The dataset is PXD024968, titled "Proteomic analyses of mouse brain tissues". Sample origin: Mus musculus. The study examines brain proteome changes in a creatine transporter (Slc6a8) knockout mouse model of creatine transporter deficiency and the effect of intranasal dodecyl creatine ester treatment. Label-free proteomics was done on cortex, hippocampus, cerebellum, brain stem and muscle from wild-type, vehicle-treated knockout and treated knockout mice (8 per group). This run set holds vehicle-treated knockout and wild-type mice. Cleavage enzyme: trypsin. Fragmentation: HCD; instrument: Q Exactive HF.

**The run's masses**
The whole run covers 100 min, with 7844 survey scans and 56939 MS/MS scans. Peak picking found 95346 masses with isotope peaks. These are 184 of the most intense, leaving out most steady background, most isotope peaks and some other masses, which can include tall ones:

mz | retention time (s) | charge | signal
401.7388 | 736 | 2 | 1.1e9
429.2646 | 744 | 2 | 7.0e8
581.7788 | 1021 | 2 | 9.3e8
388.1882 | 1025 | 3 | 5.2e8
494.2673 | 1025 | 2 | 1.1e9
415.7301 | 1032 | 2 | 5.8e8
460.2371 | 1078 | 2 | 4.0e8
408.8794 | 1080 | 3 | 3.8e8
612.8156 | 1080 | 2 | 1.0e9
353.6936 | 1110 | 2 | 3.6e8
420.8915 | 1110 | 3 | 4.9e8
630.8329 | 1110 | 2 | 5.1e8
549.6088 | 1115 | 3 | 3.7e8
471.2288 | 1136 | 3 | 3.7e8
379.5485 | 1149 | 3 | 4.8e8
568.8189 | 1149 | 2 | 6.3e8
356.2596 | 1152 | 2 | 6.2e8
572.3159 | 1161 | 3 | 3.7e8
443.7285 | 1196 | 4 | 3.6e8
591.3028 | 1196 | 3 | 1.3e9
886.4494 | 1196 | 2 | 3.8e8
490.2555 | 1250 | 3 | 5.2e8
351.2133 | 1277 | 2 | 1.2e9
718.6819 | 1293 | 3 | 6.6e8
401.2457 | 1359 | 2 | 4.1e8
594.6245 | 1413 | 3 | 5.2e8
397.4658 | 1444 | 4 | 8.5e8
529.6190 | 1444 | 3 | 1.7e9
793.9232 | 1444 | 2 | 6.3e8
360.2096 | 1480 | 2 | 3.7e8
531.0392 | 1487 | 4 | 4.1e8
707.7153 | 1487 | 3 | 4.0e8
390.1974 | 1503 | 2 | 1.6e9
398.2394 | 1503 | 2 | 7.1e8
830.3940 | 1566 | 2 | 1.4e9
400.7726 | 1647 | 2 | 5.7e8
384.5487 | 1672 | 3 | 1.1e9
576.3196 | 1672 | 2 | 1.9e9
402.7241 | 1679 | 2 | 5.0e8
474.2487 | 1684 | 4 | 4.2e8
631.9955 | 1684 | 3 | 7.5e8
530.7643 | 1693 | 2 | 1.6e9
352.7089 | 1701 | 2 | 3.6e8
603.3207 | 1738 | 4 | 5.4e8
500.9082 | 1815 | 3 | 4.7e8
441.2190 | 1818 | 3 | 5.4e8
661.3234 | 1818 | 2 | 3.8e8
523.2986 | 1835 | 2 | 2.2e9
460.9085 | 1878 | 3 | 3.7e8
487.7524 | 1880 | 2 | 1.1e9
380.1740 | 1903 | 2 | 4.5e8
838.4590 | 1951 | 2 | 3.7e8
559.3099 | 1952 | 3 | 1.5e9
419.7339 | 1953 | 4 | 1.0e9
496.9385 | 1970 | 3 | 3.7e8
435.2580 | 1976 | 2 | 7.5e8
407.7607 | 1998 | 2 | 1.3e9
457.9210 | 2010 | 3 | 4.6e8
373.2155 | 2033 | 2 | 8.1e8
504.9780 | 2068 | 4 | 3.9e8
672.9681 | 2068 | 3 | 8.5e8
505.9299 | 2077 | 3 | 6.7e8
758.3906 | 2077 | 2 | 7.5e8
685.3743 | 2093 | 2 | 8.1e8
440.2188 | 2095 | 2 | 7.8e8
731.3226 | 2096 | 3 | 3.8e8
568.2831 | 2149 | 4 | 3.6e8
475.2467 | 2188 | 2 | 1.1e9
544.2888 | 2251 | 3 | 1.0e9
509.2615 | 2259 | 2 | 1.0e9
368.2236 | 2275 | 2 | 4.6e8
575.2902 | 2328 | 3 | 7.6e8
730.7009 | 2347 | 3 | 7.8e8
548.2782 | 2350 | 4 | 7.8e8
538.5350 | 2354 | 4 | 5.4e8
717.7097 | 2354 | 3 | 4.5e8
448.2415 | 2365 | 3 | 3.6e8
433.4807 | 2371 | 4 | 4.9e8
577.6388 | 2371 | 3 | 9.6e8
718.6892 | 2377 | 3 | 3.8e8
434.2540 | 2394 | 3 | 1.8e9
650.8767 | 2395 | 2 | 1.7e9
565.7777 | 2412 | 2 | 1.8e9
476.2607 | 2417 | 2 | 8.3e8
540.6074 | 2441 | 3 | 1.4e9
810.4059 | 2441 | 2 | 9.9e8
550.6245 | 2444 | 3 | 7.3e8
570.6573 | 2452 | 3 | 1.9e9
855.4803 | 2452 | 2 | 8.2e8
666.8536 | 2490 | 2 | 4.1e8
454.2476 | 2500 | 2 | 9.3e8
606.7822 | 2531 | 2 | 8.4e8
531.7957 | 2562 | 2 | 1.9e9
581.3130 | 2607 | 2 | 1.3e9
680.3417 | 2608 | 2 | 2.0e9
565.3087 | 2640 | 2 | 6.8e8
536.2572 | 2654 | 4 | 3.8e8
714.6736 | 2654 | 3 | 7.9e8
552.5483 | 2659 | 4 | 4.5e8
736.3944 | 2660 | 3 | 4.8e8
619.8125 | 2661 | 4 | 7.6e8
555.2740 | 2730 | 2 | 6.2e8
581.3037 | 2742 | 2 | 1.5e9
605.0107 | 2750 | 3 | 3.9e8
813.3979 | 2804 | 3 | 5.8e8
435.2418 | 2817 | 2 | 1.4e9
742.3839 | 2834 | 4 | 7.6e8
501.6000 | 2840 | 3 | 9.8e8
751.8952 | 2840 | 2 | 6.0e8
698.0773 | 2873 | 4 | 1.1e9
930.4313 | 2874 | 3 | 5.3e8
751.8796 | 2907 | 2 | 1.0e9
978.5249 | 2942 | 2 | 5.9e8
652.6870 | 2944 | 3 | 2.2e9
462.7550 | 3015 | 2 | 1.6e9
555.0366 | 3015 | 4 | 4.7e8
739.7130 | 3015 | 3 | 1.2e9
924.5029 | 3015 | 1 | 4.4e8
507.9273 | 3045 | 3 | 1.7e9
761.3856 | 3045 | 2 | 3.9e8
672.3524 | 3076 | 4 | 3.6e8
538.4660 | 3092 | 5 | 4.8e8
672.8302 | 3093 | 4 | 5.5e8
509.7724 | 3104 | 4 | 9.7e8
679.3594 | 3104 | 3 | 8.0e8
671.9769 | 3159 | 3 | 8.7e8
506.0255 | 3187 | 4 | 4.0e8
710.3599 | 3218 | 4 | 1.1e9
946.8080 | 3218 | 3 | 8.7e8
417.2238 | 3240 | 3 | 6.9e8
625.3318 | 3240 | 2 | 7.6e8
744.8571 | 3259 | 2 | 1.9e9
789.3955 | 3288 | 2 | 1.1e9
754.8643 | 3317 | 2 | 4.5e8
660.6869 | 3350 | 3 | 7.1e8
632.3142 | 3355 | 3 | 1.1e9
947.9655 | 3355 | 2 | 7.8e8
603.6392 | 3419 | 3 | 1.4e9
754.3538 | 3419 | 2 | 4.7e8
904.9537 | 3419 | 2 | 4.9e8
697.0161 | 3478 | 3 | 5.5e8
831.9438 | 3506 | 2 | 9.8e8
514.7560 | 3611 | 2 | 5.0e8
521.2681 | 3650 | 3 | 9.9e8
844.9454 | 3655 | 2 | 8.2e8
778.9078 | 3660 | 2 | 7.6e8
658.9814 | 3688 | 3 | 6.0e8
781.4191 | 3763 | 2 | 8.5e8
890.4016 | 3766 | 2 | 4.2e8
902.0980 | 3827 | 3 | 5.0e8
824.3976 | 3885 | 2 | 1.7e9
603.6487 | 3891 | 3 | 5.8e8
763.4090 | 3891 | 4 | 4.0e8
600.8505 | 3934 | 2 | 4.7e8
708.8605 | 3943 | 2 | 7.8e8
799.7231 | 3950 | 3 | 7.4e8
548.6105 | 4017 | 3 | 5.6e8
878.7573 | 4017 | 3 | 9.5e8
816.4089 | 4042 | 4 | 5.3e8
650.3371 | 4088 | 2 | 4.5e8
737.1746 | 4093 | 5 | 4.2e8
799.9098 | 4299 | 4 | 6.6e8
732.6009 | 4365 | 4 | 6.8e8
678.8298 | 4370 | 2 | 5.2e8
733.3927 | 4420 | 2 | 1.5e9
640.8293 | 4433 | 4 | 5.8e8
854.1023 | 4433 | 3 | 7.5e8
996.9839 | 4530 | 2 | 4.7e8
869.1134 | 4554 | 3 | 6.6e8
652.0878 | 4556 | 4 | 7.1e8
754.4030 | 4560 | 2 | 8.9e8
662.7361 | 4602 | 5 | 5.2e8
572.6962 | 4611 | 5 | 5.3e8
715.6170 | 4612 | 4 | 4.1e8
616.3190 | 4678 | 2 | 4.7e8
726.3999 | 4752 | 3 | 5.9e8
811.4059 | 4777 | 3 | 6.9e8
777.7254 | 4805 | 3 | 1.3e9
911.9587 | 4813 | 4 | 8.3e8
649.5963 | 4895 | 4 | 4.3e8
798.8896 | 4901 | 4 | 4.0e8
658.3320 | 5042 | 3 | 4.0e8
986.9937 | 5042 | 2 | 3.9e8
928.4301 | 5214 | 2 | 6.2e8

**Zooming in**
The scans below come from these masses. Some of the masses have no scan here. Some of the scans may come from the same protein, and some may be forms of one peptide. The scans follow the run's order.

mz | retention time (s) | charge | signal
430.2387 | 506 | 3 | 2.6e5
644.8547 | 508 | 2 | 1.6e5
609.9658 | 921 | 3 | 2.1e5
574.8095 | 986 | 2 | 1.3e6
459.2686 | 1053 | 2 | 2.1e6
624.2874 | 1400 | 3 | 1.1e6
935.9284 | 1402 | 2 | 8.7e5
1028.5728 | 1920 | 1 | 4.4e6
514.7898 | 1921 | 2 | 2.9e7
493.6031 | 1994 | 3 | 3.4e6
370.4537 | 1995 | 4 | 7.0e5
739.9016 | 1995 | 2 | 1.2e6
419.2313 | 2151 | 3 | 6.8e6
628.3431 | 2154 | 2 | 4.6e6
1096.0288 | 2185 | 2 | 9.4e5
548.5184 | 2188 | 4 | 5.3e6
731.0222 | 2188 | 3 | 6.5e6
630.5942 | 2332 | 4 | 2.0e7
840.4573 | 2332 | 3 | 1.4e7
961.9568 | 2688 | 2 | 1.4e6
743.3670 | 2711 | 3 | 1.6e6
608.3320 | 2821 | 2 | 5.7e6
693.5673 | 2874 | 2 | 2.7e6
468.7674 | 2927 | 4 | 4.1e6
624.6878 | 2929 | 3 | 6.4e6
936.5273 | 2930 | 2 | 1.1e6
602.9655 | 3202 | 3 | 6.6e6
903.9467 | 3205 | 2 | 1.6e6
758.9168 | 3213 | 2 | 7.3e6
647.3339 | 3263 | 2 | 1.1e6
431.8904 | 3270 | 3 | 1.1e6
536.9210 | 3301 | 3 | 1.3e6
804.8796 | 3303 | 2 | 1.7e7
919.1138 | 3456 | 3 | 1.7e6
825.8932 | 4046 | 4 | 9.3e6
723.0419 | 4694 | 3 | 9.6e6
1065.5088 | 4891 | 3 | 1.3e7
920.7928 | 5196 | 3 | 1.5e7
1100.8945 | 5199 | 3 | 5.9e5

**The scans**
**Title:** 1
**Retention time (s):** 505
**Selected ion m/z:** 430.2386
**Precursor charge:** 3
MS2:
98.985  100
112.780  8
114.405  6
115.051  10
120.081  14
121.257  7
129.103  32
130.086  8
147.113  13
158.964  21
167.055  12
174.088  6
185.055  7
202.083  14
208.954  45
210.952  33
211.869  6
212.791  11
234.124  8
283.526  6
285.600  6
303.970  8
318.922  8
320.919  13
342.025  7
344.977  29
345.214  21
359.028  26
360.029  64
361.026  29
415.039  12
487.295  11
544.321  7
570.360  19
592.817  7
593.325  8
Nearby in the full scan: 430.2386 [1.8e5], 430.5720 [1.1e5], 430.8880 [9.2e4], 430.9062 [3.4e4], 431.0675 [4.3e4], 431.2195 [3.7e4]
Fragment matches:
  147.113 y(1) +K
  345.214 y(3) +PT
  570.360 y(5) +PK
  487.295 y(8)^2 +FQK
  544.321 y(9)^2 +N
  202.083 b(2) +SN
  129.103 y(1)-H2O
  130.086 y(1)-NH3
  592.817 y(10)-NH3^2
  185.055 b(2)-NH3
  174.088 a(2)
  120.081 Imm-F
Putative IDs:
1) SNNFQKPKPTK: confident

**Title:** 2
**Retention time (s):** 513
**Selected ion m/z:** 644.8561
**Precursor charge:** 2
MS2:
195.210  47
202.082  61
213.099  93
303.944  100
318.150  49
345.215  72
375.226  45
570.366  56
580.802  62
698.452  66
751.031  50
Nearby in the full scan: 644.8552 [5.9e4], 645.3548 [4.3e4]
The same neutral mass as scan 1, at another charge and at about the same time. The peaks in common include scan 1's b(2), y(3) and y(5).
Fragment matches:
  345.215 y(3) +PTK
  570.366 y(5) +PK
  698.452 y(6) +K
  202.082 b(2) +SN
Putative IDs:
1) SNNFQKPKPTK: fairly confident

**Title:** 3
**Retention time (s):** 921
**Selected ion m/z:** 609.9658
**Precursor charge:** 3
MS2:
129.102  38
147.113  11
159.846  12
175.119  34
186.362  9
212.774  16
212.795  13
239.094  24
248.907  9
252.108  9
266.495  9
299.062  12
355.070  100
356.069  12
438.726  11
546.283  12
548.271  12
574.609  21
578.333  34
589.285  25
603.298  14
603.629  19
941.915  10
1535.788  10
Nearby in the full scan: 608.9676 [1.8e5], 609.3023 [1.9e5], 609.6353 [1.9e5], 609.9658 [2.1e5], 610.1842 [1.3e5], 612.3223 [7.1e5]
Fragment matches: none
Putative IDs: unidentified

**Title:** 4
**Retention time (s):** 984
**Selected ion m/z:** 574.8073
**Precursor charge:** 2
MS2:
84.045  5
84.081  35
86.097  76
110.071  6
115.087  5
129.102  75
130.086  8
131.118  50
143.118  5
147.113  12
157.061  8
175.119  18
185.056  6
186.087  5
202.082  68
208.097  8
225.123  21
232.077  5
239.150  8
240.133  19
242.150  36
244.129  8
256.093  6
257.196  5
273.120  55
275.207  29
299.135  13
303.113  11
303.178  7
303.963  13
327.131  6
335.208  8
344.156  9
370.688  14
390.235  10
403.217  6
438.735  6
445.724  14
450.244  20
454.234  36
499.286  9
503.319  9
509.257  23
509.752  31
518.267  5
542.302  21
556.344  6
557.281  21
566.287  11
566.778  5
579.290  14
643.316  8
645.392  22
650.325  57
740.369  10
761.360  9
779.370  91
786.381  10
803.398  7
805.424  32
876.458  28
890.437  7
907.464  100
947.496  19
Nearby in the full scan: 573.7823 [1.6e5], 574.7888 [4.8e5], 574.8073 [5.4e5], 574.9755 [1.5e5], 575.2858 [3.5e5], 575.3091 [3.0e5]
Fragment matches:
  175.119 y(1) +R
  303.178 y(2) +Q
  450.244 y(3) +F
  579.290 y(4) +E
  650.325 y(5) +A
  779.370 y(6) +E
  907.464 y(7) +K
  454.234 y(7)^2
  518.267 y(8)^2 +Q
  242.150 b(2) +LQ
  499.286 b(4) +KE
  761.360 y(6)-H2O
  890.437 y(7)-NH3
  445.724 y(7)-NH3^2
  509.257 y(8)-H2O^2
  509.752 y(8)-NH3^2
  225.123 b(2)-NH3
  566.287 prec-NH3^2
  84.045 Imm-E-H2O
  84.081 Imm-K-NH3
  86.097 Imm-L/I
Putative IDs:
1) LQKEAEFQR: confident

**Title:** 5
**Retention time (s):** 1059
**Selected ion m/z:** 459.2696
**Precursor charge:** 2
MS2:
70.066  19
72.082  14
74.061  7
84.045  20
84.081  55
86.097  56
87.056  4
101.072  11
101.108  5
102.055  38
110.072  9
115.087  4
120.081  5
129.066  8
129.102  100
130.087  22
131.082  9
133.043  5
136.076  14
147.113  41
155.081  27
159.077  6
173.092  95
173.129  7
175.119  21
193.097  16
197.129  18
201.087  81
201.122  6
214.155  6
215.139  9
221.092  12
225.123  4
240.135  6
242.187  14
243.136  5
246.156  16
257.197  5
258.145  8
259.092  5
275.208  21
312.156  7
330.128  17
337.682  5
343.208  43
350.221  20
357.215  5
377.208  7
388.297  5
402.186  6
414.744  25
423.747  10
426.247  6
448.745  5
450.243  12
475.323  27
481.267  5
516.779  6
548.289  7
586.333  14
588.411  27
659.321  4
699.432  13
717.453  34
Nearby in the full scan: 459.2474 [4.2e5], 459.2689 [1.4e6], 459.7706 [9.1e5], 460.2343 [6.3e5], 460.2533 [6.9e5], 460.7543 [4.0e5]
Fragment matches:
  147.113 y(1) +K
  275.208 y(2) +K
  388.297 y(3) +L
  475.323 y(4) +S
  588.411 y(5) +L
  717.453 y(6) +E
  423.747 y(7)^2 +E
  201.087 b(2) +AE
  330.128 b(3) +E
  129.102 y(1)-H2O
  130.087 y(1)-NH3
  257.197 y(2)-H2O
  699.432 y(6)-H2O
  350.221 y(6)-H2O^2
  414.744 y(7)-H2O^2
  377.208 b(7)-H2O^2
  173.092 a(2)
  173.129 internal LS-CO
  201.122 internal LS
  215.139 internal EL-CO
  225.123 internal EL-H2O
  242.187 internal LK
  243.136 internal EL
  259.092 internal EE
  84.045 Imm-E-H2O
  84.081 Imm-K-NH3
  86.097 Imm-L/I
  101.108 Imm-K
  102.055 Imm-E
Putative IDs:
1) AEELSLKK: confident

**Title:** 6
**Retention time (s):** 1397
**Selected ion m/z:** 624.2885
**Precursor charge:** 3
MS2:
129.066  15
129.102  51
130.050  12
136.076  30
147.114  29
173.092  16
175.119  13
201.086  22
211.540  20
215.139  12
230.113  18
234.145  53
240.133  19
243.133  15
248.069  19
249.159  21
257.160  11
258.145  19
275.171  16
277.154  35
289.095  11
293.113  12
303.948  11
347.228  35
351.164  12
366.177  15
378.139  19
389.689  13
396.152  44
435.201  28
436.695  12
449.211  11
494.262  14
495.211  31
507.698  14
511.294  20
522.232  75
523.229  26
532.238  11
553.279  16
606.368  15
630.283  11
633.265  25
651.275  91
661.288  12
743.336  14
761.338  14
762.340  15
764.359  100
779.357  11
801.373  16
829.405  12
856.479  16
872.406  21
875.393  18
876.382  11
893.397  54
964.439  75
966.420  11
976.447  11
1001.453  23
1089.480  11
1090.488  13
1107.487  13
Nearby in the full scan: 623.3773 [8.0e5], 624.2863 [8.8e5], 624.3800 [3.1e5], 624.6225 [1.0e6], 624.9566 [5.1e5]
Fragment matches:
  147.114 y(1) +K
  275.171 y(2) +Q
  435.201 y(3) +C[+57.0215]
  522.232 y(4) +S
  651.275 y(5) +E
  764.359 y(6) +L
  893.397 y(7) +E
  964.439 y(8) +A
  257.160 b(2) +QK
  779.357 b(6)
  1107.487 b(9) +QAE
  129.102 y(1)-H2O
  258.145 y(2)-NH3
  633.265 y(5)-H2O
  875.393 y(7)-H2O
  876.382 y(7)-NH3
  240.133 b(2)-NH3
  532.238 b(4)-NH3
  661.288 b(5)-NH3
  761.338 b(6)-H2O
  1089.480 b(9)-H2O
  173.092 internal AE-CO
  201.086 internal AE
  215.139 internal EL-CO
  230.113 internal TQ
  243.133 internal EL
  248.069 internal SC[+57.0215]
  289.095 internal C[+57.0215]Q
  293.113 internal YE
  136.076 Imm-Y
  1090.488 b(9)-H2O M+1
Putative IDs:
1) QKYEETQAELESC[+57.0215]QK: confident

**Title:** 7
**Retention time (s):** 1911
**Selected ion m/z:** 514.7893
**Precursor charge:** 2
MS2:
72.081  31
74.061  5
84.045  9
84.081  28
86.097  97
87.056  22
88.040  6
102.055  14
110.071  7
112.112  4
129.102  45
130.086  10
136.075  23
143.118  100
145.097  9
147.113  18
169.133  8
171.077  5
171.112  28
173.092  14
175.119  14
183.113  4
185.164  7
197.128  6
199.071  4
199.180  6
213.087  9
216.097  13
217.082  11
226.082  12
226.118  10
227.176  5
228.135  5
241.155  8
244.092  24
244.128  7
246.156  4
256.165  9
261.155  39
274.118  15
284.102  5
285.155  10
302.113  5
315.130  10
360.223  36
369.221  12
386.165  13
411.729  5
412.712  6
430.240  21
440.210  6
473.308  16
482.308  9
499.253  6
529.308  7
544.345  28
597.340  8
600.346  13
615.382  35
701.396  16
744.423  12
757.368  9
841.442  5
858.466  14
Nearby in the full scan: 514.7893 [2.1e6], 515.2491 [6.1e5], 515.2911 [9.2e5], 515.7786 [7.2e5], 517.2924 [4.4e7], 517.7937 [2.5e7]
Fragment matches:
  147.113 y(1) +K
  261.155 y(2) +N
  360.223 y(3) +V
  473.308 y(4) +I
  544.345 y(5) +A
  615.382 y(6) +A
  744.423 y(7) +E
  858.466 y(8) +N
  171.112 b(2) +GL
  285.155 b(3) +N
  129.102 y(1)-H2O
  130.086 y(1)-NH3
  244.128 y(2)-NH3
  841.442 y(8)-NH3
  143.118 a(2)
  216.097 internal NE-CO
  226.082 internal NE-H2O
  228.135 internal LN
  244.092 internal NE
  256.165 internal AAI
  315.130 internal NEA
  386.165 internal NEAA
  72.081 Imm-V
  84.045 Imm-E-H2O
  84.081 Imm-K-NH3
  86.097 Imm-L/I
  87.056 Imm-N
  102.055 Imm-E
Putative IDs:
1) GLNEAAIVNK: confident
Likely co-fragmented peptide: TDLTAVPASR (2+), giving y(1) 175.119, b(2) 217.082, y(4) 430.240, y(5) 529.308, y(6) 600.346, y(7) 701.396

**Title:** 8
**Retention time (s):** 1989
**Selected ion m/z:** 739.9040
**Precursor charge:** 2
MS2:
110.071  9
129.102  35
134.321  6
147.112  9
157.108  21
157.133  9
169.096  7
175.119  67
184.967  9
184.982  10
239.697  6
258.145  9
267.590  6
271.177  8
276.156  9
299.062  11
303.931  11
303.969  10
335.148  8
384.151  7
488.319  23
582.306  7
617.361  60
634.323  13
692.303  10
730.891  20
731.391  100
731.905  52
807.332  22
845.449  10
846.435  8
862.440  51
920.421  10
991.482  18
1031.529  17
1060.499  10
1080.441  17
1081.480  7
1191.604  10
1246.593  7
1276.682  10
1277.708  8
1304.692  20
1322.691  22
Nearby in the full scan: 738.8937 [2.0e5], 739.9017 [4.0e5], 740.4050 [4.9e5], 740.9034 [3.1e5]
Fragment matches:
  175.119 y(1) +R
  488.319 y(4) +SLL
  617.361 y(5) +E
  1031.529 y(9)
  1322.691 y(11) +YK
  634.323 b(5)
  862.440 b(7) +LD
  991.482 b(8) +E
  1191.604 b(10) +SL
  1304.692 b(11) +L
  157.108 y(1)-H2O
  271.177 y(2)-NH3
  1060.499 b(9)-H2O
  1276.682 a(11)
  730.891 prec-H2O^2
  731.391 prec-NH3^2
Putative IDs:
1) RYKGELDESLLR: confident

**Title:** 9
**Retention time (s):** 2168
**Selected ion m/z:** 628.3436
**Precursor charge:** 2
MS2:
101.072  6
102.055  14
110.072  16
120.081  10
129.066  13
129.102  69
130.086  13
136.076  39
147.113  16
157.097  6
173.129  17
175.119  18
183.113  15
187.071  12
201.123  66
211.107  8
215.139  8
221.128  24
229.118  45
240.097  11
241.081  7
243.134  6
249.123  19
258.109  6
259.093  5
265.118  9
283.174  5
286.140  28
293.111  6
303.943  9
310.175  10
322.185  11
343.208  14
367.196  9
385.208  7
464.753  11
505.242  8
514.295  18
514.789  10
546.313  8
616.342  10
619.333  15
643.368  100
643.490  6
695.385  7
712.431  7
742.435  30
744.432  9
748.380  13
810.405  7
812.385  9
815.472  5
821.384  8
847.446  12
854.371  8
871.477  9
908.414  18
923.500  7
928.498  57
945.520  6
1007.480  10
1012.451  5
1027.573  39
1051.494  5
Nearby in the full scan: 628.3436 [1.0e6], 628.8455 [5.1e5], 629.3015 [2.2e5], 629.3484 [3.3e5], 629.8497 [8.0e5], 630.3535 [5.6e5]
Fragment matches:
  175.119 y(1) +R
  546.313 y(4) +GKW
  643.368 y(5) +P
  322.185 y(5)^2
  742.435 y(6) +V
  871.477 y(7) +E
  928.498 y(8) +G
  464.753 y(8)^2
  1027.573 y(9) +V
  229.118 b(2) +EV
  385.208 b(4) +VG
  211.107 b(2)-H2O
  310.175 b(3)-H2O
  367.196 b(4)-H2O
  102.055 a(1)
  201.123 a(2)
  619.333 prec-H2O^2
  129.102 internal VG-CO
  157.097 internal VG
  187.071 internal GE
  283.174 internal PGK
  286.140 internal VGE
Putative IDs:
1) EVVGEVPGKWR: confident

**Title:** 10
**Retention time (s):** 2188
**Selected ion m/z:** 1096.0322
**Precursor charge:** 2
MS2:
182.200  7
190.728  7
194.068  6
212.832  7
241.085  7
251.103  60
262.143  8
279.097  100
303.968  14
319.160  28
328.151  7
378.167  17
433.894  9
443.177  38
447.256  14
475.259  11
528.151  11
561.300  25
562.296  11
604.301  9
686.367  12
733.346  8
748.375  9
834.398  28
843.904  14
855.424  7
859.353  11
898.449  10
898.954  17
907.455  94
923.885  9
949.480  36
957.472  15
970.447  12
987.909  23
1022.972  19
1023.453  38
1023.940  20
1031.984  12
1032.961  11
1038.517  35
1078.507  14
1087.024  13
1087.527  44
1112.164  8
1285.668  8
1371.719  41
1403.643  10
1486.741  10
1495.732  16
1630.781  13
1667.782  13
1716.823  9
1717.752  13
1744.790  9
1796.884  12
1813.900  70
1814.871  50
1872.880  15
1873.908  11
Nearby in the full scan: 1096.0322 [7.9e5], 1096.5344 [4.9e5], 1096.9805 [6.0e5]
Fragment matches:
  262.143 y(2) +DK
  319.160 y(3) +G
  447.256 y(4) +K
  561.300 y(5) +N
  1371.719 y(12)
  686.367 y(12)^2
  1486.741 y(13) +D
  1716.823 y(15) +TE
  1813.900 y(16) +P
  907.455 y(16)^2
  1038.517 y(18)^2 +YV
  279.097 b(2) +DY
  378.167 b(3) +V
  1630.781 b(14)
  1744.790 b(15) +N
  1872.880 b(16) +K
  1022.972 b(18)^2 +GD
  1796.884 y(16)-NH3
  898.449 y(16)-H2O^2
  898.954 y(16)-NH3^2
  251.103 a(2)
  1087.024 prec-H2O^2
  1087.527 prec-NH3^2
  328.151 internal PTE
  443.177 internal PTED
Putative IDs:
1) DYVPTEDSPRLEVENKGDK: confident

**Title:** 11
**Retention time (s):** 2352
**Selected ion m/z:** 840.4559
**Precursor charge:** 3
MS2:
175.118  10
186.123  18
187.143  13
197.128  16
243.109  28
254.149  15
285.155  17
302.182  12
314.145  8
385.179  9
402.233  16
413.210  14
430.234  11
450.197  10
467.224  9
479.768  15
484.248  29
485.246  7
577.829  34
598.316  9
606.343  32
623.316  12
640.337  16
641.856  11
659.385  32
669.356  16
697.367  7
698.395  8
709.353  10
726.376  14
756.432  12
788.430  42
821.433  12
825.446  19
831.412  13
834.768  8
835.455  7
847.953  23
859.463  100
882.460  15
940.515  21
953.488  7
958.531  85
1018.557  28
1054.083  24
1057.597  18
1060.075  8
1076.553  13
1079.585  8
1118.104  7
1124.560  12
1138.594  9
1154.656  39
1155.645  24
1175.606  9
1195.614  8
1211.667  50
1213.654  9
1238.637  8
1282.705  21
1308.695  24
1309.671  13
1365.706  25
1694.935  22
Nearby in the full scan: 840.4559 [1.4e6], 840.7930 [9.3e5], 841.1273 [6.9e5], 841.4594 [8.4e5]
Fragment matches:
  402.233 y(4)
  659.385 y(6) +TR
  788.430 y(7) +E
  859.463 y(8) +A
  430.234 y(8)^2
  958.531 y(9) +V
  479.768 y(9)^2
  1057.597 y(10) +V
  1154.656 y(11) +P
  577.829 y(11)^2
  1211.667 y(12) +G
  606.343 y(12)^2
  1282.705 y(13) +A
  641.856 y(13)^2
  698.395 y(14)^2 +L
  847.953 y(17)^2 +PSD
  940.515 y(19)^2 +GK
  1018.557 y(21)^2 +GV
  1054.083 y(22)^2 +A
  1118.104 y(23)^2 +Q
  285.155 b(3) +AVN
  413.210 b(4) +Q
  484.248 b(5) +A
  640.337 b(7) +GV
  697.367 b(8) +G
  825.446 b(9) +K
  1124.560 b(12) +PSD
  1308.695 b(14) +LA
  1365.706 b(15) +G
  467.224 b(5)-NH3
  623.316 b(7)-NH3
  834.768 prec-NH3^3
  186.123 internal GK
  197.128 internal PV
  243.109 internal NQ
  254.149 internal GPV
  314.145 internal NQA
Putative IDs:
1) AVNQAGVGKPSDLAGPVVAETRPGTK: confident

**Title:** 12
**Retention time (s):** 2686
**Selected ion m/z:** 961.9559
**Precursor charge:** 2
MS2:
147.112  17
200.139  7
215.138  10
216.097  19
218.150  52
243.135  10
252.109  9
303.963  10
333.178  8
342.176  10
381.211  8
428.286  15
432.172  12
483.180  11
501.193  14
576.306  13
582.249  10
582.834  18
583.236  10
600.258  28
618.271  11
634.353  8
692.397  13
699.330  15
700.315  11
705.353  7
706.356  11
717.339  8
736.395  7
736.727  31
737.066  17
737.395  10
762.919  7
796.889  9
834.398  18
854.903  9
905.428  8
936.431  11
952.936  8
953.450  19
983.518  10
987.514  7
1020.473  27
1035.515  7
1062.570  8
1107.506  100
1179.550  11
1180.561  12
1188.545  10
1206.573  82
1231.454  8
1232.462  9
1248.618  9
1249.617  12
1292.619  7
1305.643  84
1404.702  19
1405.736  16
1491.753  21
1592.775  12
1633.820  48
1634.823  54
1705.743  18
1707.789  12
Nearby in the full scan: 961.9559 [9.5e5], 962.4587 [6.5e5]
Fragment matches:
  147.112 y(1) +K
  218.150 y(2) +A
  333.178 y(3) +D
  576.306 y(5) +SR
  705.353 y(6) +E
  834.398 y(7) +E
  1020.473 y(8) +W
  1107.506 y(9) +S
  1206.573 y(10) +V
  1305.643 y(11) +V
  1404.702 y(12) +V
  1491.753 y(13) +S
  1592.775 y(14) +T
  796.889 y(14)^2
  1707.789 y(15) +D
  216.097 b(2) +NT
  432.172 b(4) +DT
  618.271 b(6) +SV
  717.339 b(7) +V
  1705.743 b(15)
  200.139 y(2)-H2O
  1188.545 y(10)-H2O
  501.193 b(5)-H2O
  600.258 b(6)-H2O
  699.330 b(7)-H2O
  700.315 b(7)-NH3
  952.936 prec-H2O^2
  953.450 prec-NH3^2
Putative IDs:
1) NTDTSVVVSWEESRDAK: confident

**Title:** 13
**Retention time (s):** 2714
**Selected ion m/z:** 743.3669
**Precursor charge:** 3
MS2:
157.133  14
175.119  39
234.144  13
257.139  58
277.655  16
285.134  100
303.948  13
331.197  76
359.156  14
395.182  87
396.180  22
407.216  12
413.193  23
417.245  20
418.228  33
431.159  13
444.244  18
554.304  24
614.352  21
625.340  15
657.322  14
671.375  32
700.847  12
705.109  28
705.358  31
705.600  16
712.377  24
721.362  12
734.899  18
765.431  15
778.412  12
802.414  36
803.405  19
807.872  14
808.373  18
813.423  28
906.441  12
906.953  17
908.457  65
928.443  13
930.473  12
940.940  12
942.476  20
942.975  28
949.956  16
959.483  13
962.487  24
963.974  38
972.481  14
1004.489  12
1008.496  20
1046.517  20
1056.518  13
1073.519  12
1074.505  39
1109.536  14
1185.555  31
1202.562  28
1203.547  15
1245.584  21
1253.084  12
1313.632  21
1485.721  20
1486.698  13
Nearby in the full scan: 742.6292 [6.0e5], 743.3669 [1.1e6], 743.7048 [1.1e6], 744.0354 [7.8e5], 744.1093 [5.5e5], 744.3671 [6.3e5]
Fragment matches:
  234.144 y(2) +SK
  331.197 y(3) +P
  418.228 y(4) +S
  614.352 y(6) +PV
  908.457 y(16)^2
  972.481 y(17)^2 +Q
  285.134 b(2) +HF
  413.193 b(3) +Q
  1486.698 b(11)
  807.872 b(13)^2 +GA
  963.974 y(17)-NH3^2
  395.182 b(3)-H2O
  940.940 b(16)-NH3^2
  257.139 a(2)
  808.373 b(13)^2 M+1
Putative IDs:
1) HFQPEVQWYRN[+0.9840]GAPVSPSK: leaning
2) HFQPEVQ[+0.9840]WYRNGAPVSPSK: doubtful

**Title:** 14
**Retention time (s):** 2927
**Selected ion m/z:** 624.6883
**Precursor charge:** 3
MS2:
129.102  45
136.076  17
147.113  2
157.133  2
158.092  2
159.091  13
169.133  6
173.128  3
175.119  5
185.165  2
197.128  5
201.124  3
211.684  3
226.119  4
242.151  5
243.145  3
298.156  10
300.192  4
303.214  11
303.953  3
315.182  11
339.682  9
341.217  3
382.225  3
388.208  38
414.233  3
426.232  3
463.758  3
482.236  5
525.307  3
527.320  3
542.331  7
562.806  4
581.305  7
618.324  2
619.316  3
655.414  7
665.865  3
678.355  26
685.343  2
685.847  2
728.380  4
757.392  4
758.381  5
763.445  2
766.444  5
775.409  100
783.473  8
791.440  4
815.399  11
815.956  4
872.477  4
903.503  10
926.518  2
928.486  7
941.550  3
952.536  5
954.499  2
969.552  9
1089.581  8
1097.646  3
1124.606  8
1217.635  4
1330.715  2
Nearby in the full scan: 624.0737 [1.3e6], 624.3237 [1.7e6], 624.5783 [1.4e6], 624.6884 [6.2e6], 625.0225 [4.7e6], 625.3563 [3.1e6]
Fragment matches:
  175.119 y(1) +R
  482.236 y(4) +YSG
  581.305 y(5) +V
  678.355 y(6) +P
  339.682 y(6)^2
  775.409 y(7) +P
  388.208 y(7)^2
  903.503 y(8) +K
  1089.581 y(9) +W
  1217.635 y(10) +Q
  1330.715 y(11) +L
  665.865 y(11)^2
  872.477 y(15)^2
  243.145 b(2) +KN
  542.331 b(5) +SLV
  655.414 b(6) +L
  783.473 b(7) +Q
  969.552 b(8) +W
  1097.646 b(9) +K
  158.092 y(1)-NH3
  757.392 y(7)-H2O
  758.381 y(7)-NH3
  226.119 b(2)-NH3
  426.232 b(4)-NH3
  525.307 b(5)-NH3
  766.444 b(7)-NH3
  941.550 a(8)
  169.133 internal PV-CO
  173.128 internal SL-CO
  197.128 internal PV
  201.124 internal SL
  242.151 internal LQ
  300.192 internal SLV
  315.182 internal WK
  341.217 internal VLQ
  414.233 internal NSLV
  136.076 Imm-Y
  159.091 Imm-W
Putative IDs:
1) KNSLVLQWKPPVYSGR: confident

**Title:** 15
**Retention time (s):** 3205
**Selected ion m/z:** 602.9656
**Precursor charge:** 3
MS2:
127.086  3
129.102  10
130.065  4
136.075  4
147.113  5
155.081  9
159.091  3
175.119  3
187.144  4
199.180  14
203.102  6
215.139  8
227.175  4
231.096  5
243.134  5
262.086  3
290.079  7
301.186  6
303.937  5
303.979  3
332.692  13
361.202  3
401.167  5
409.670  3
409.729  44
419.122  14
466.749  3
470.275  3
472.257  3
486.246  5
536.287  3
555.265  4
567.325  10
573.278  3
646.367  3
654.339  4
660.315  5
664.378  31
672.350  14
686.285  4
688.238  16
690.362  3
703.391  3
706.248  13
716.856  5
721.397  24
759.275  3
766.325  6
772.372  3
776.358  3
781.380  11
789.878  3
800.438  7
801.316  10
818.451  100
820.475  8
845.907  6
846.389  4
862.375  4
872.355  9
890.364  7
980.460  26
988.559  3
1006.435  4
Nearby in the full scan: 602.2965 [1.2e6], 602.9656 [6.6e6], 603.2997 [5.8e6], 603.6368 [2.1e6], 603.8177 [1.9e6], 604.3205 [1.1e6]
Fragment matches:
  147.113 y(1) +K
  470.275 y(4) +HSV
  567.325 y(5) +P
  664.378 y(6) +P
  332.692 y(6)^2
  721.397 y(7) +G
  361.202 y(7)^2
  818.451 y(8) +P
  409.729 y(8)^2
  988.559 y(10) +AV
  290.079 b(2) +C[+57.0215]E
  419.122 b(3) +E
  706.248 b(5) +WT
  890.364 b(7) +IA
  129.102 y(1)-H2O
  646.367 y(6)-H2O
  703.391 y(7)-H2O
  800.438 y(8)-H2O
  688.238 b(5)-H2O
  801.316 b(6)-H2O
  872.355 b(7)-H2O
  262.086 a(2)
  862.375 a(7)
  127.086 internal PG-CO
  155.081 internal PG
  187.144 internal TI-CO
  215.139 internal TI
  472.257 internal WTIA
  486.246 internal PGPPH
  573.278 internal PGPPHS
  159.091 Imm-W
Putative IDs:
1) C[+57.0215]EEWTIAVPGPPHSVK: confident

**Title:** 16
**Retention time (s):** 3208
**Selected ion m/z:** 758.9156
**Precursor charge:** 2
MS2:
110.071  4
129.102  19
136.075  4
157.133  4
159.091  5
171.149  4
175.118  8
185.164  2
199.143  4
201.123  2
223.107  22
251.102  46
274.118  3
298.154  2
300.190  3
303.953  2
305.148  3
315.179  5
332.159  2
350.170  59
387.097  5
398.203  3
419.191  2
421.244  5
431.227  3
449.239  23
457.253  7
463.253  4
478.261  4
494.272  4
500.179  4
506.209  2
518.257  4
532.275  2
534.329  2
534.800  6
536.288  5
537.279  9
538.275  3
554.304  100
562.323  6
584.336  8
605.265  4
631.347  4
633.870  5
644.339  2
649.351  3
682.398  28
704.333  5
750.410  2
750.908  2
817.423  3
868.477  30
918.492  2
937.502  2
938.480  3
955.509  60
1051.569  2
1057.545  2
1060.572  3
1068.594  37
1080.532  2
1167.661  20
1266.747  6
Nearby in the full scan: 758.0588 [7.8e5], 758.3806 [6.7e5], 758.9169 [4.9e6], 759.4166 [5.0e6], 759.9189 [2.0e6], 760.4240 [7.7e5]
Fragment matches:
  175.118 y(1) +R
  457.253 y(4) +PGQ
  554.304 y(5) +P
  682.398 y(6) +K
  868.477 y(7) +W
  955.509 y(8) +S
  478.261 y(8)^2
  1068.594 y(9) +L
  534.800 y(9)^2
  1167.661 y(10) +V
  584.336 y(10)^2
  633.870 y(11)^2 +V
  251.102 b(2) +SY
  350.170 b(3) +V
  449.239 b(4) +V
  562.323 b(5) +L
  649.351 b(6) +S
  1060.572 b(9) +WKP
  537.279 y(5)-NH3
  937.502 y(8)-H2O
  938.480 y(8)-NH3
  1051.569 y(9)-NH3
  332.159 b(3)-H2O
  431.227 b(4)-H2O
  631.347 b(6)-H2O
  817.423 b(7)-H2O
  223.107 a(2)
  421.244 a(4)
  534.329 a(5)
  750.410 prec-NH3^2
  171.149 internal VV-CO
  199.143 internal VV
  201.123 internal LS
  274.118 internal SW
  300.190 internal VLS
  315.179 internal WK
  136.075 Imm-Y
  159.091 Imm-W
  750.908 prec-NH3^2 M+1
Putative IDs:
1) SYVVLSWKPPGQR: confident

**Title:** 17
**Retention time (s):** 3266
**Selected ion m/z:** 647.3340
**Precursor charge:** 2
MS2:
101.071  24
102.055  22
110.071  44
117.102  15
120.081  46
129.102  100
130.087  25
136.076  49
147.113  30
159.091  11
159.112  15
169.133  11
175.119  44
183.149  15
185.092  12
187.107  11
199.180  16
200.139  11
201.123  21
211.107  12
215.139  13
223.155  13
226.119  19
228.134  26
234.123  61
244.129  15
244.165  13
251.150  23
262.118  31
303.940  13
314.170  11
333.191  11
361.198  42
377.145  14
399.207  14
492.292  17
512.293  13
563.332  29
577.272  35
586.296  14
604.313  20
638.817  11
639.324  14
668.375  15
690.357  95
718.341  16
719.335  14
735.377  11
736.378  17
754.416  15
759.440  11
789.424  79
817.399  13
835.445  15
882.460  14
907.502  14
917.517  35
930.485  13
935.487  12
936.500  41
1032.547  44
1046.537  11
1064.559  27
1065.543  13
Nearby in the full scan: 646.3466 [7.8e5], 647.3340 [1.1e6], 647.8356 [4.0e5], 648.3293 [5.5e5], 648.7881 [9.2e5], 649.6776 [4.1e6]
Fragment matches:
  175.119 y(1) +R
  361.198 y(2) +W
  577.272 y(4) +SE
  690.357 y(5) +L
  789.424 y(6) +V
  917.517 y(7) +K
  1032.547 y(8) +D
  262.118 b(2) +NF
  377.145 b(3) +D
  604.313 b(5) +KV
  586.296 b(5)-H2O
  234.123 a(2)
  638.817 prec-NH3^2
  102.055 Imm-E
  120.081 Imm-F
  159.091 Imm-W
  639.324 prec-NH3^2 M+1
Putative IDs:
1) NFDKVLSEWR: confident

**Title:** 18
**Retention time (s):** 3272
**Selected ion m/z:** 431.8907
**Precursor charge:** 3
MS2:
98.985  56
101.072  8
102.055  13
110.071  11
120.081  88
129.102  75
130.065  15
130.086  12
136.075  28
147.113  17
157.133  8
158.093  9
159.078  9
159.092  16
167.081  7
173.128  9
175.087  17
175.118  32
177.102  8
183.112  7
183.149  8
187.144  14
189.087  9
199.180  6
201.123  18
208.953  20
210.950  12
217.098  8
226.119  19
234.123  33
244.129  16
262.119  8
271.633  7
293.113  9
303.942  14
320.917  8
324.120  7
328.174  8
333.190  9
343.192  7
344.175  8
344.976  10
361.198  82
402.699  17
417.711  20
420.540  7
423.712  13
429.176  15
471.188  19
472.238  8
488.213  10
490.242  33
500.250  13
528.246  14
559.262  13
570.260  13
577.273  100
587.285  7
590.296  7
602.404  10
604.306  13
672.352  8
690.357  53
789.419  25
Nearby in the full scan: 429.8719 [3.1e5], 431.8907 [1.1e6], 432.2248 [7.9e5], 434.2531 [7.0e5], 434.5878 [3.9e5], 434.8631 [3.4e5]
Same neutral mass as scan 17, at another charge and at about the same time. The peaks in common include that scan's b(2), b(5), y(1), y(2), y(4), y(5) and y(6).
Fragment matches:
  175.118 y(1) +R
  361.198 y(2) +W
  490.242 y(3) +E
  577.273 y(4) +S
  690.357 y(5) +L
  789.419 y(6) +V
  262.119 b(2) +NF
  604.306 b(5) +DKV
  158.093 y(1)-NH3
  344.175 y(2)-NH3
  472.238 y(3)-H2O
  559.262 y(4)-H2O
  672.352 y(5)-H2O
  488.213 b(4)-NH3
  587.285 b(5)-NH3
  234.123 a(2)
  173.128 internal LS-CO
  183.112 internal LS-H2O
  201.123 internal LS
  244.129 internal DK
  102.055 Imm-E
  120.081 Imm-F
  159.092 Imm-W
Putative IDs:
1) NFDKVLSEWR: confident

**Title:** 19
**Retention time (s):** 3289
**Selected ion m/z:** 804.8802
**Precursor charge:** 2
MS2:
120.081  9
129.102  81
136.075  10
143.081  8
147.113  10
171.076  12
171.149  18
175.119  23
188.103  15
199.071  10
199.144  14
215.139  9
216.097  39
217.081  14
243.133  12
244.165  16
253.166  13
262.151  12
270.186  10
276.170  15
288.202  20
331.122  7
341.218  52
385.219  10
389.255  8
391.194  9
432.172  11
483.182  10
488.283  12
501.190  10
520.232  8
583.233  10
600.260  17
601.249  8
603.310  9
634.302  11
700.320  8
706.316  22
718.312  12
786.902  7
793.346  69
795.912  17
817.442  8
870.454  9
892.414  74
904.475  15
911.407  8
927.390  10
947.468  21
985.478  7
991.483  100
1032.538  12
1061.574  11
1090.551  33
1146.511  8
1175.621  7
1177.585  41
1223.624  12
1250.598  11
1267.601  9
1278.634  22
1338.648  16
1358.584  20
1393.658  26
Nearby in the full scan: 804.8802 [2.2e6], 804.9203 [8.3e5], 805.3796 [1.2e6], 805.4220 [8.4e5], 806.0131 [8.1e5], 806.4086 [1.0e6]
Relative to scan 12, this peptide measures about 314.15 Da lighter. Shared peaks include scan 12's b(2) and b(4). Shifted by that mass: scan 12's y(5) to 262.151 (y(2) here), y(6) to 391.194 (y(3) here), y(8) to 706.316 (y(5) here), y(9) to 793.346 (y(6) here), y(10) to 892.414 (y(7) here).
Fragment matches:
  175.119 y(1) +R
  262.151 y(2) +S
  391.194 y(3) +E
  520.232 y(4) +E
  706.316 y(5) +W
  793.346 y(6) +S
  892.414 y(7) +V
  991.483 y(8) +V
  1090.551 y(9) +V
  1177.585 y(10) +S
  1278.634 y(11) +T
  1393.658 y(12) +D
  216.097 b(2) +NT
  331.122 b(3) +D
  432.172 b(4) +T
  199.071 b(2)-NH3
  501.190 b(5)-H2O
  600.260 b(6)-H2O
  601.249 b(6)-NH3
  700.320 b(7)-NH3
  188.103 a(2)
  171.149 internal VV-CO
  199.144 internal VV
  217.081 internal TD
Putative IDs:
1) NTDTSVVVSWEESR: confident

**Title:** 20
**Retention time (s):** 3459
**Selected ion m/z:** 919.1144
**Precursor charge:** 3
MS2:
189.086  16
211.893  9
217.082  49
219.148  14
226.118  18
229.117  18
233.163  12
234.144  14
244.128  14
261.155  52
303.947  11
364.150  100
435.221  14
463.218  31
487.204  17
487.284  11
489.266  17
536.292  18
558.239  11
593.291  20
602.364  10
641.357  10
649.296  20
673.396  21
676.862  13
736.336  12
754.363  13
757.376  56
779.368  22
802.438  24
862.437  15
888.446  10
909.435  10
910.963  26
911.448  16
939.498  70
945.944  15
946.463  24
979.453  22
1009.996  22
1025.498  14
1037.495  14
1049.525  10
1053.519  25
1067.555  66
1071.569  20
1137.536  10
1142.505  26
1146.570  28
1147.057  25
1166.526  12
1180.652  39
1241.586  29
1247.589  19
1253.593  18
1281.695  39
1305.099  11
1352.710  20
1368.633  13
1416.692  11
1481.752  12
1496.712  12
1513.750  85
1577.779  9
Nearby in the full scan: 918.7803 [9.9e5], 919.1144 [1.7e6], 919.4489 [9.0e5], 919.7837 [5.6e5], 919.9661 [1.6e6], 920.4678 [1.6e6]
Fragment matches:
  261.155 y(2) +NK
  489.266 y(4) +VE
  1071.569 y(9)
  536.292 y(9)^2
  1416.692 y(12) +TED
  1513.750 y(13) +P
  757.376 y(13)^2
  888.446 y(15)^2 +YV
  945.944 y(16)^2 +D
  1009.996 y(17)^2 +K
  1053.519 y(18)^2 +S
  1146.570 y(19)^2 +W
  217.082 b(2) +SE
  364.150 b(3) +F
  463.218 b(4) +V
  649.296 b(5) +W
  736.336 b(6) +S
  979.453 b(8) +KD
  1142.505 b(9) +Y
  1241.586 b(10) +V
  1247.589 b(21)^2
  244.128 y(2)-NH3
  1496.712 y(13)-NH3
  189.086 a(2)
  435.221 a(4)
  229.117 internal EV
Putative IDs:
1) SEFVWSKDYVPTEDSPRLEVENK at M+1: confident

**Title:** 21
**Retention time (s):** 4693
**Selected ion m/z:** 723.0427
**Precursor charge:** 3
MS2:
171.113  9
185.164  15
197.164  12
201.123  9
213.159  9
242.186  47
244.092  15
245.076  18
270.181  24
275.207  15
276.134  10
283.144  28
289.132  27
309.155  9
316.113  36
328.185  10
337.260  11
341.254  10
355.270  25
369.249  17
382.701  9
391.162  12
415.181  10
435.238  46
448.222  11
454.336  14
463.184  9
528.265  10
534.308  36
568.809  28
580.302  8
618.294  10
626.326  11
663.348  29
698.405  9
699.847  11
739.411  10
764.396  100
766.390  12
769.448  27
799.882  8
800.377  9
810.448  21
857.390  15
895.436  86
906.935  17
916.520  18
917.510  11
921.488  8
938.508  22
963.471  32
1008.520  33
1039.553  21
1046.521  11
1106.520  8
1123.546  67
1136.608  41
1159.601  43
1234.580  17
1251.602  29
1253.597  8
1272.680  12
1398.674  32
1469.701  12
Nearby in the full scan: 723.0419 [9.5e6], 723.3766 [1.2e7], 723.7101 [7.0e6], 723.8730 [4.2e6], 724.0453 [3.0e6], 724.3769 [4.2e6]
Fragment matches:
  275.207 y(2) +KK
  435.238 y(3) +C[+57.0215]
  534.308 y(4) +V
  663.348 y(5) +E
  764.396 y(6) +T
  382.701 y(6)^2
  895.436 y(7) +M
  448.222 y(7)^2
  1008.520 y(8) +L
  1123.546 y(9) +D
  1251.602 y(10) +Q
  1398.674 y(11) +F
  699.847 y(11)^2
  1469.701 y(12) +A
  799.882 y(13)^2 +E
  857.390 y(14)^2 +D
  906.935 y(15)^2 +V
  963.471 y(16)^2 +L
  242.186 b(2) +LK
  355.270 b(3) +L
  454.336 b(4) +V
  698.405 b(6) +DE
  769.448 b(7) +A
  916.520 b(8) +F
  1159.601 b(10) +QD
  580.302 b(10)^2
  1272.680 b(11) +L
  1106.520 y(9)-NH3
  1234.580 y(10)-NH3
  337.260 b(3)-H2O
  185.164 internal LV-CO
  213.159 internal LV
  244.092 internal QD
  245.076 internal DE
  276.134 internal FQ
  289.132 internal C[+57.0215]K
  316.113 internal DEA
  328.185 internal LVD
  341.254 internal KLV
  391.162 internal FQD
  415.181 internal VDEA
  463.184 internal DEAF
  800.377 y(13)^2 M+1
Putative IDs:
1) LKLVDEAFQDLMTEVC[+57.0215]KK: confident

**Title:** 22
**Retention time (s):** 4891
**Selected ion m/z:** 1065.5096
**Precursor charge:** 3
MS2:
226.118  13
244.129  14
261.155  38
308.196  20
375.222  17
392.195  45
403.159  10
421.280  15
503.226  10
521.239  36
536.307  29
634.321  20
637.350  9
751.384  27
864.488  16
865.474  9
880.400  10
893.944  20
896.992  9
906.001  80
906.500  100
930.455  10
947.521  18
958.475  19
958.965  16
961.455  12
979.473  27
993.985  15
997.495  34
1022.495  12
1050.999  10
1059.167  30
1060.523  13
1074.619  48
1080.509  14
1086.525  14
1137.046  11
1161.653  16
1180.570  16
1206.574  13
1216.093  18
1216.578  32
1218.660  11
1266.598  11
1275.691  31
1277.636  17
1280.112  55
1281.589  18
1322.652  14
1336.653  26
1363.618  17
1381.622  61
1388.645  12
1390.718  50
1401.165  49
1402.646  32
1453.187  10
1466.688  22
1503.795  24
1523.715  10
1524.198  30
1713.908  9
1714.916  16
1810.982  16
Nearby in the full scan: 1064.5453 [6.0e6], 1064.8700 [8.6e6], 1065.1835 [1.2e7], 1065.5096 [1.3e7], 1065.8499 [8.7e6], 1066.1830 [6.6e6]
Fragment matches:
  261.155 y(2) +NK
  930.455 b(8)
  1388.645 b(12)
  893.944 b(15)^2 +RLE
  958.475 b(16)^2 +E
  993.985 b(17)^2 +A
  1022.495 b(18)^2 +G
  1050.999 b(19)^2 +G
  1086.525 b(20)^2 +A
  1137.046 b(21)^2 +T
  1180.570 b(22)^2 +S
  1216.093 b(23)^2 +A
  1280.112 b(24)^2 +Q
  244.129 y(2)-NH3
  521.239 b(9)-H2O^2
Putative IDs:
1) SDLSRELEEISERLEEAGGATSAQVEM[+15.9949]NK: fairly confident

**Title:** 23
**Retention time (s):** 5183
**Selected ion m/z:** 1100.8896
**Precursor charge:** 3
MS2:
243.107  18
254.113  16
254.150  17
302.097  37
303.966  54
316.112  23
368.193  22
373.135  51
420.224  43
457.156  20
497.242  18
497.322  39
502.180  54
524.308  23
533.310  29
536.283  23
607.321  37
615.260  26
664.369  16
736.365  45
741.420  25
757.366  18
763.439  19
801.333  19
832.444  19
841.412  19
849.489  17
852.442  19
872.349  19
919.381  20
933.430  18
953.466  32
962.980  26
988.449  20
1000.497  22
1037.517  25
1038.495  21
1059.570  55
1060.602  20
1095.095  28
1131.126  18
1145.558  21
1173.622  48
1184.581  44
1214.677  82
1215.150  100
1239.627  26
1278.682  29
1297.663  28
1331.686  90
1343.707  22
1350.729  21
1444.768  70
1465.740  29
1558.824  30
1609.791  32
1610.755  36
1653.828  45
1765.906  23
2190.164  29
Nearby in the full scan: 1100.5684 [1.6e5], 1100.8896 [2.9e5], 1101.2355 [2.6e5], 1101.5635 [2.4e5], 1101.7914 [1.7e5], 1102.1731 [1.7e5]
Fragment matches:
  420.224 y(3) +SWK
  533.310 y(4) +I
  1350.729 y(11)
  1465.740 y(12) +D
  1095.095 y(19)^2
  1214.677 y(22)^2 +PAA
  1278.682 y(24)^2 +GA
  302.097 b(3) +DAD
  373.135 b(4) +A
  502.180 b(5) +E
  615.260 b(6) +I
  801.333 b(8) +EG
  872.349 b(9) +A
  316.112 internal DAE
  524.308 internal PLDVV
Putative IDs:
1) DADAEIEGAPAAPLDVVSLDANKDYIIISWK at M+1: tentative
2) DADAEIEGAPAAPLDVVSLDAN[+0.9840]KDYIIISWK: doubtful

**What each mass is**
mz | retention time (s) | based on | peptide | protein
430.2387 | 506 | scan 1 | SNNFQKPKPTK | Myh8
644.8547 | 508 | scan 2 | SNNFQKPKPTK | Myh8
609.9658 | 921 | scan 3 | unknown | -
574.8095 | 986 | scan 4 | LQKEAEFQR | Myom1
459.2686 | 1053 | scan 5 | AEELSLKK | Myom1
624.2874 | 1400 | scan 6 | QKYEETQAELESC[+57.0215]QK | Myh8
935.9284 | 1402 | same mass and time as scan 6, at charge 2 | QKYEETQAELESC[+57.0215]QK | Myh8
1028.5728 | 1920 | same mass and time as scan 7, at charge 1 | GLNEAAIVNK | Myom1
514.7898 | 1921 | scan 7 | GLNEAAIVNK | Myom1
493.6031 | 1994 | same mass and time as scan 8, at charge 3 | RYKGELDESLLR | Myom1
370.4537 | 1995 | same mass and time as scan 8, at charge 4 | RYKGELDESLLR | Myom1
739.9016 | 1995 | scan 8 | RYKGELDESLLR | Myom1
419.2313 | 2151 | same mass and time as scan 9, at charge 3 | EVVGEVPGKWR | Myom1
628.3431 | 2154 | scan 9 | EVVGEVPGKWR | Myom1
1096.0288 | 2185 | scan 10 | DYVPTEDSPRLEVENKGDK | Myom1
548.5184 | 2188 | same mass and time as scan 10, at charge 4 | DYVPTEDSPRLEVENKGDK | Myom1
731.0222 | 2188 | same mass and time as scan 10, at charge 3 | DYVPTEDSPRLEVENKGDK | Myom1
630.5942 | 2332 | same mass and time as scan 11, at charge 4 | AVNQAGVGKPSDLAGPVVAETRPGTK | Myom1
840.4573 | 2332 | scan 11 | AVNQAGVGKPSDLAGPVVAETRPGTK | Myom1
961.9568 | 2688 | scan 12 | NTDTSVVVSWEESRDAK | Myom1
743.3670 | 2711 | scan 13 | HFQPEVQWYRN[+0.9840]GAPVSPSK (uncertain) | Myom1, if the peptide is right
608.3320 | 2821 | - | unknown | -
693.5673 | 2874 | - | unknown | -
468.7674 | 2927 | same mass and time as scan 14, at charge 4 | KNSLVLQWKPPVYSGR | Myom1
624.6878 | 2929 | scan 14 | KNSLVLQWKPPVYSGR | Myom1
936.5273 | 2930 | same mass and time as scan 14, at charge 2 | KNSLVLQWKPPVYSGR | Myom1
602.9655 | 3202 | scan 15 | C[+57.0215]EEWTIAVPGPPHSVK | Myom1
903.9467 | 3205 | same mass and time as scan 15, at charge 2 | C[+57.0215]EEWTIAVPGPPHSVK | Myom1
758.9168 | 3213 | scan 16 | SYVVLSWKPPGQR | Myom1
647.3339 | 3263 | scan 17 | NFDKVLSEWR | Myh8
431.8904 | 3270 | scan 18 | NFDKVLSEWR | Myh8
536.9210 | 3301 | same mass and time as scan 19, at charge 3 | NTDTSVVVSWEESR | Myom1
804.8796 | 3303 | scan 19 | NTDTSVVVSWEESR | Myom1
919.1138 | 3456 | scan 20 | SEFVWSKDYVPTEDSPRLEVENK at M+1 | Myom1
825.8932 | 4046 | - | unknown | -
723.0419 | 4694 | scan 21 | LKLVDEAFQDLMTEVC[+57.0215]KK | Myom1
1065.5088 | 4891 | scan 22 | SDLSRELEEISERLEEAGGATSAQVEM[+15.9949]NK | Myh8
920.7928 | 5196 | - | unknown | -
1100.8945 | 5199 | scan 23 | DADAEIEGAPAAPLDVVSLDANKDYIIISWK at M+1 (uncertain) | Myom1, if the peptide is right

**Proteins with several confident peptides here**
- Scans 1, 2, 6, 17, 18 and 22: 4 peptides of Myosin-8 (Myh8, P13542). These scans cover residues 563-573, 1140-1168 and 1451-1475 of its 1937 residues.
- Scans 4, 5, 7, 8, 9, 10, 11, 12, 14, 15, 16, 19, 20 and 21: 14 peptides of Myomesin-1 (Myom1, Q62234). These scans cover residues 230-237, 352-363, 632-644, 730-746, 956-966, 1013-1028, 1034-1049, 1071-1080, 1099-1124, 1149-1174, 1323-1331 and 1423-1440 of its 1667 residues. Scans 13 and 23 may belong here too.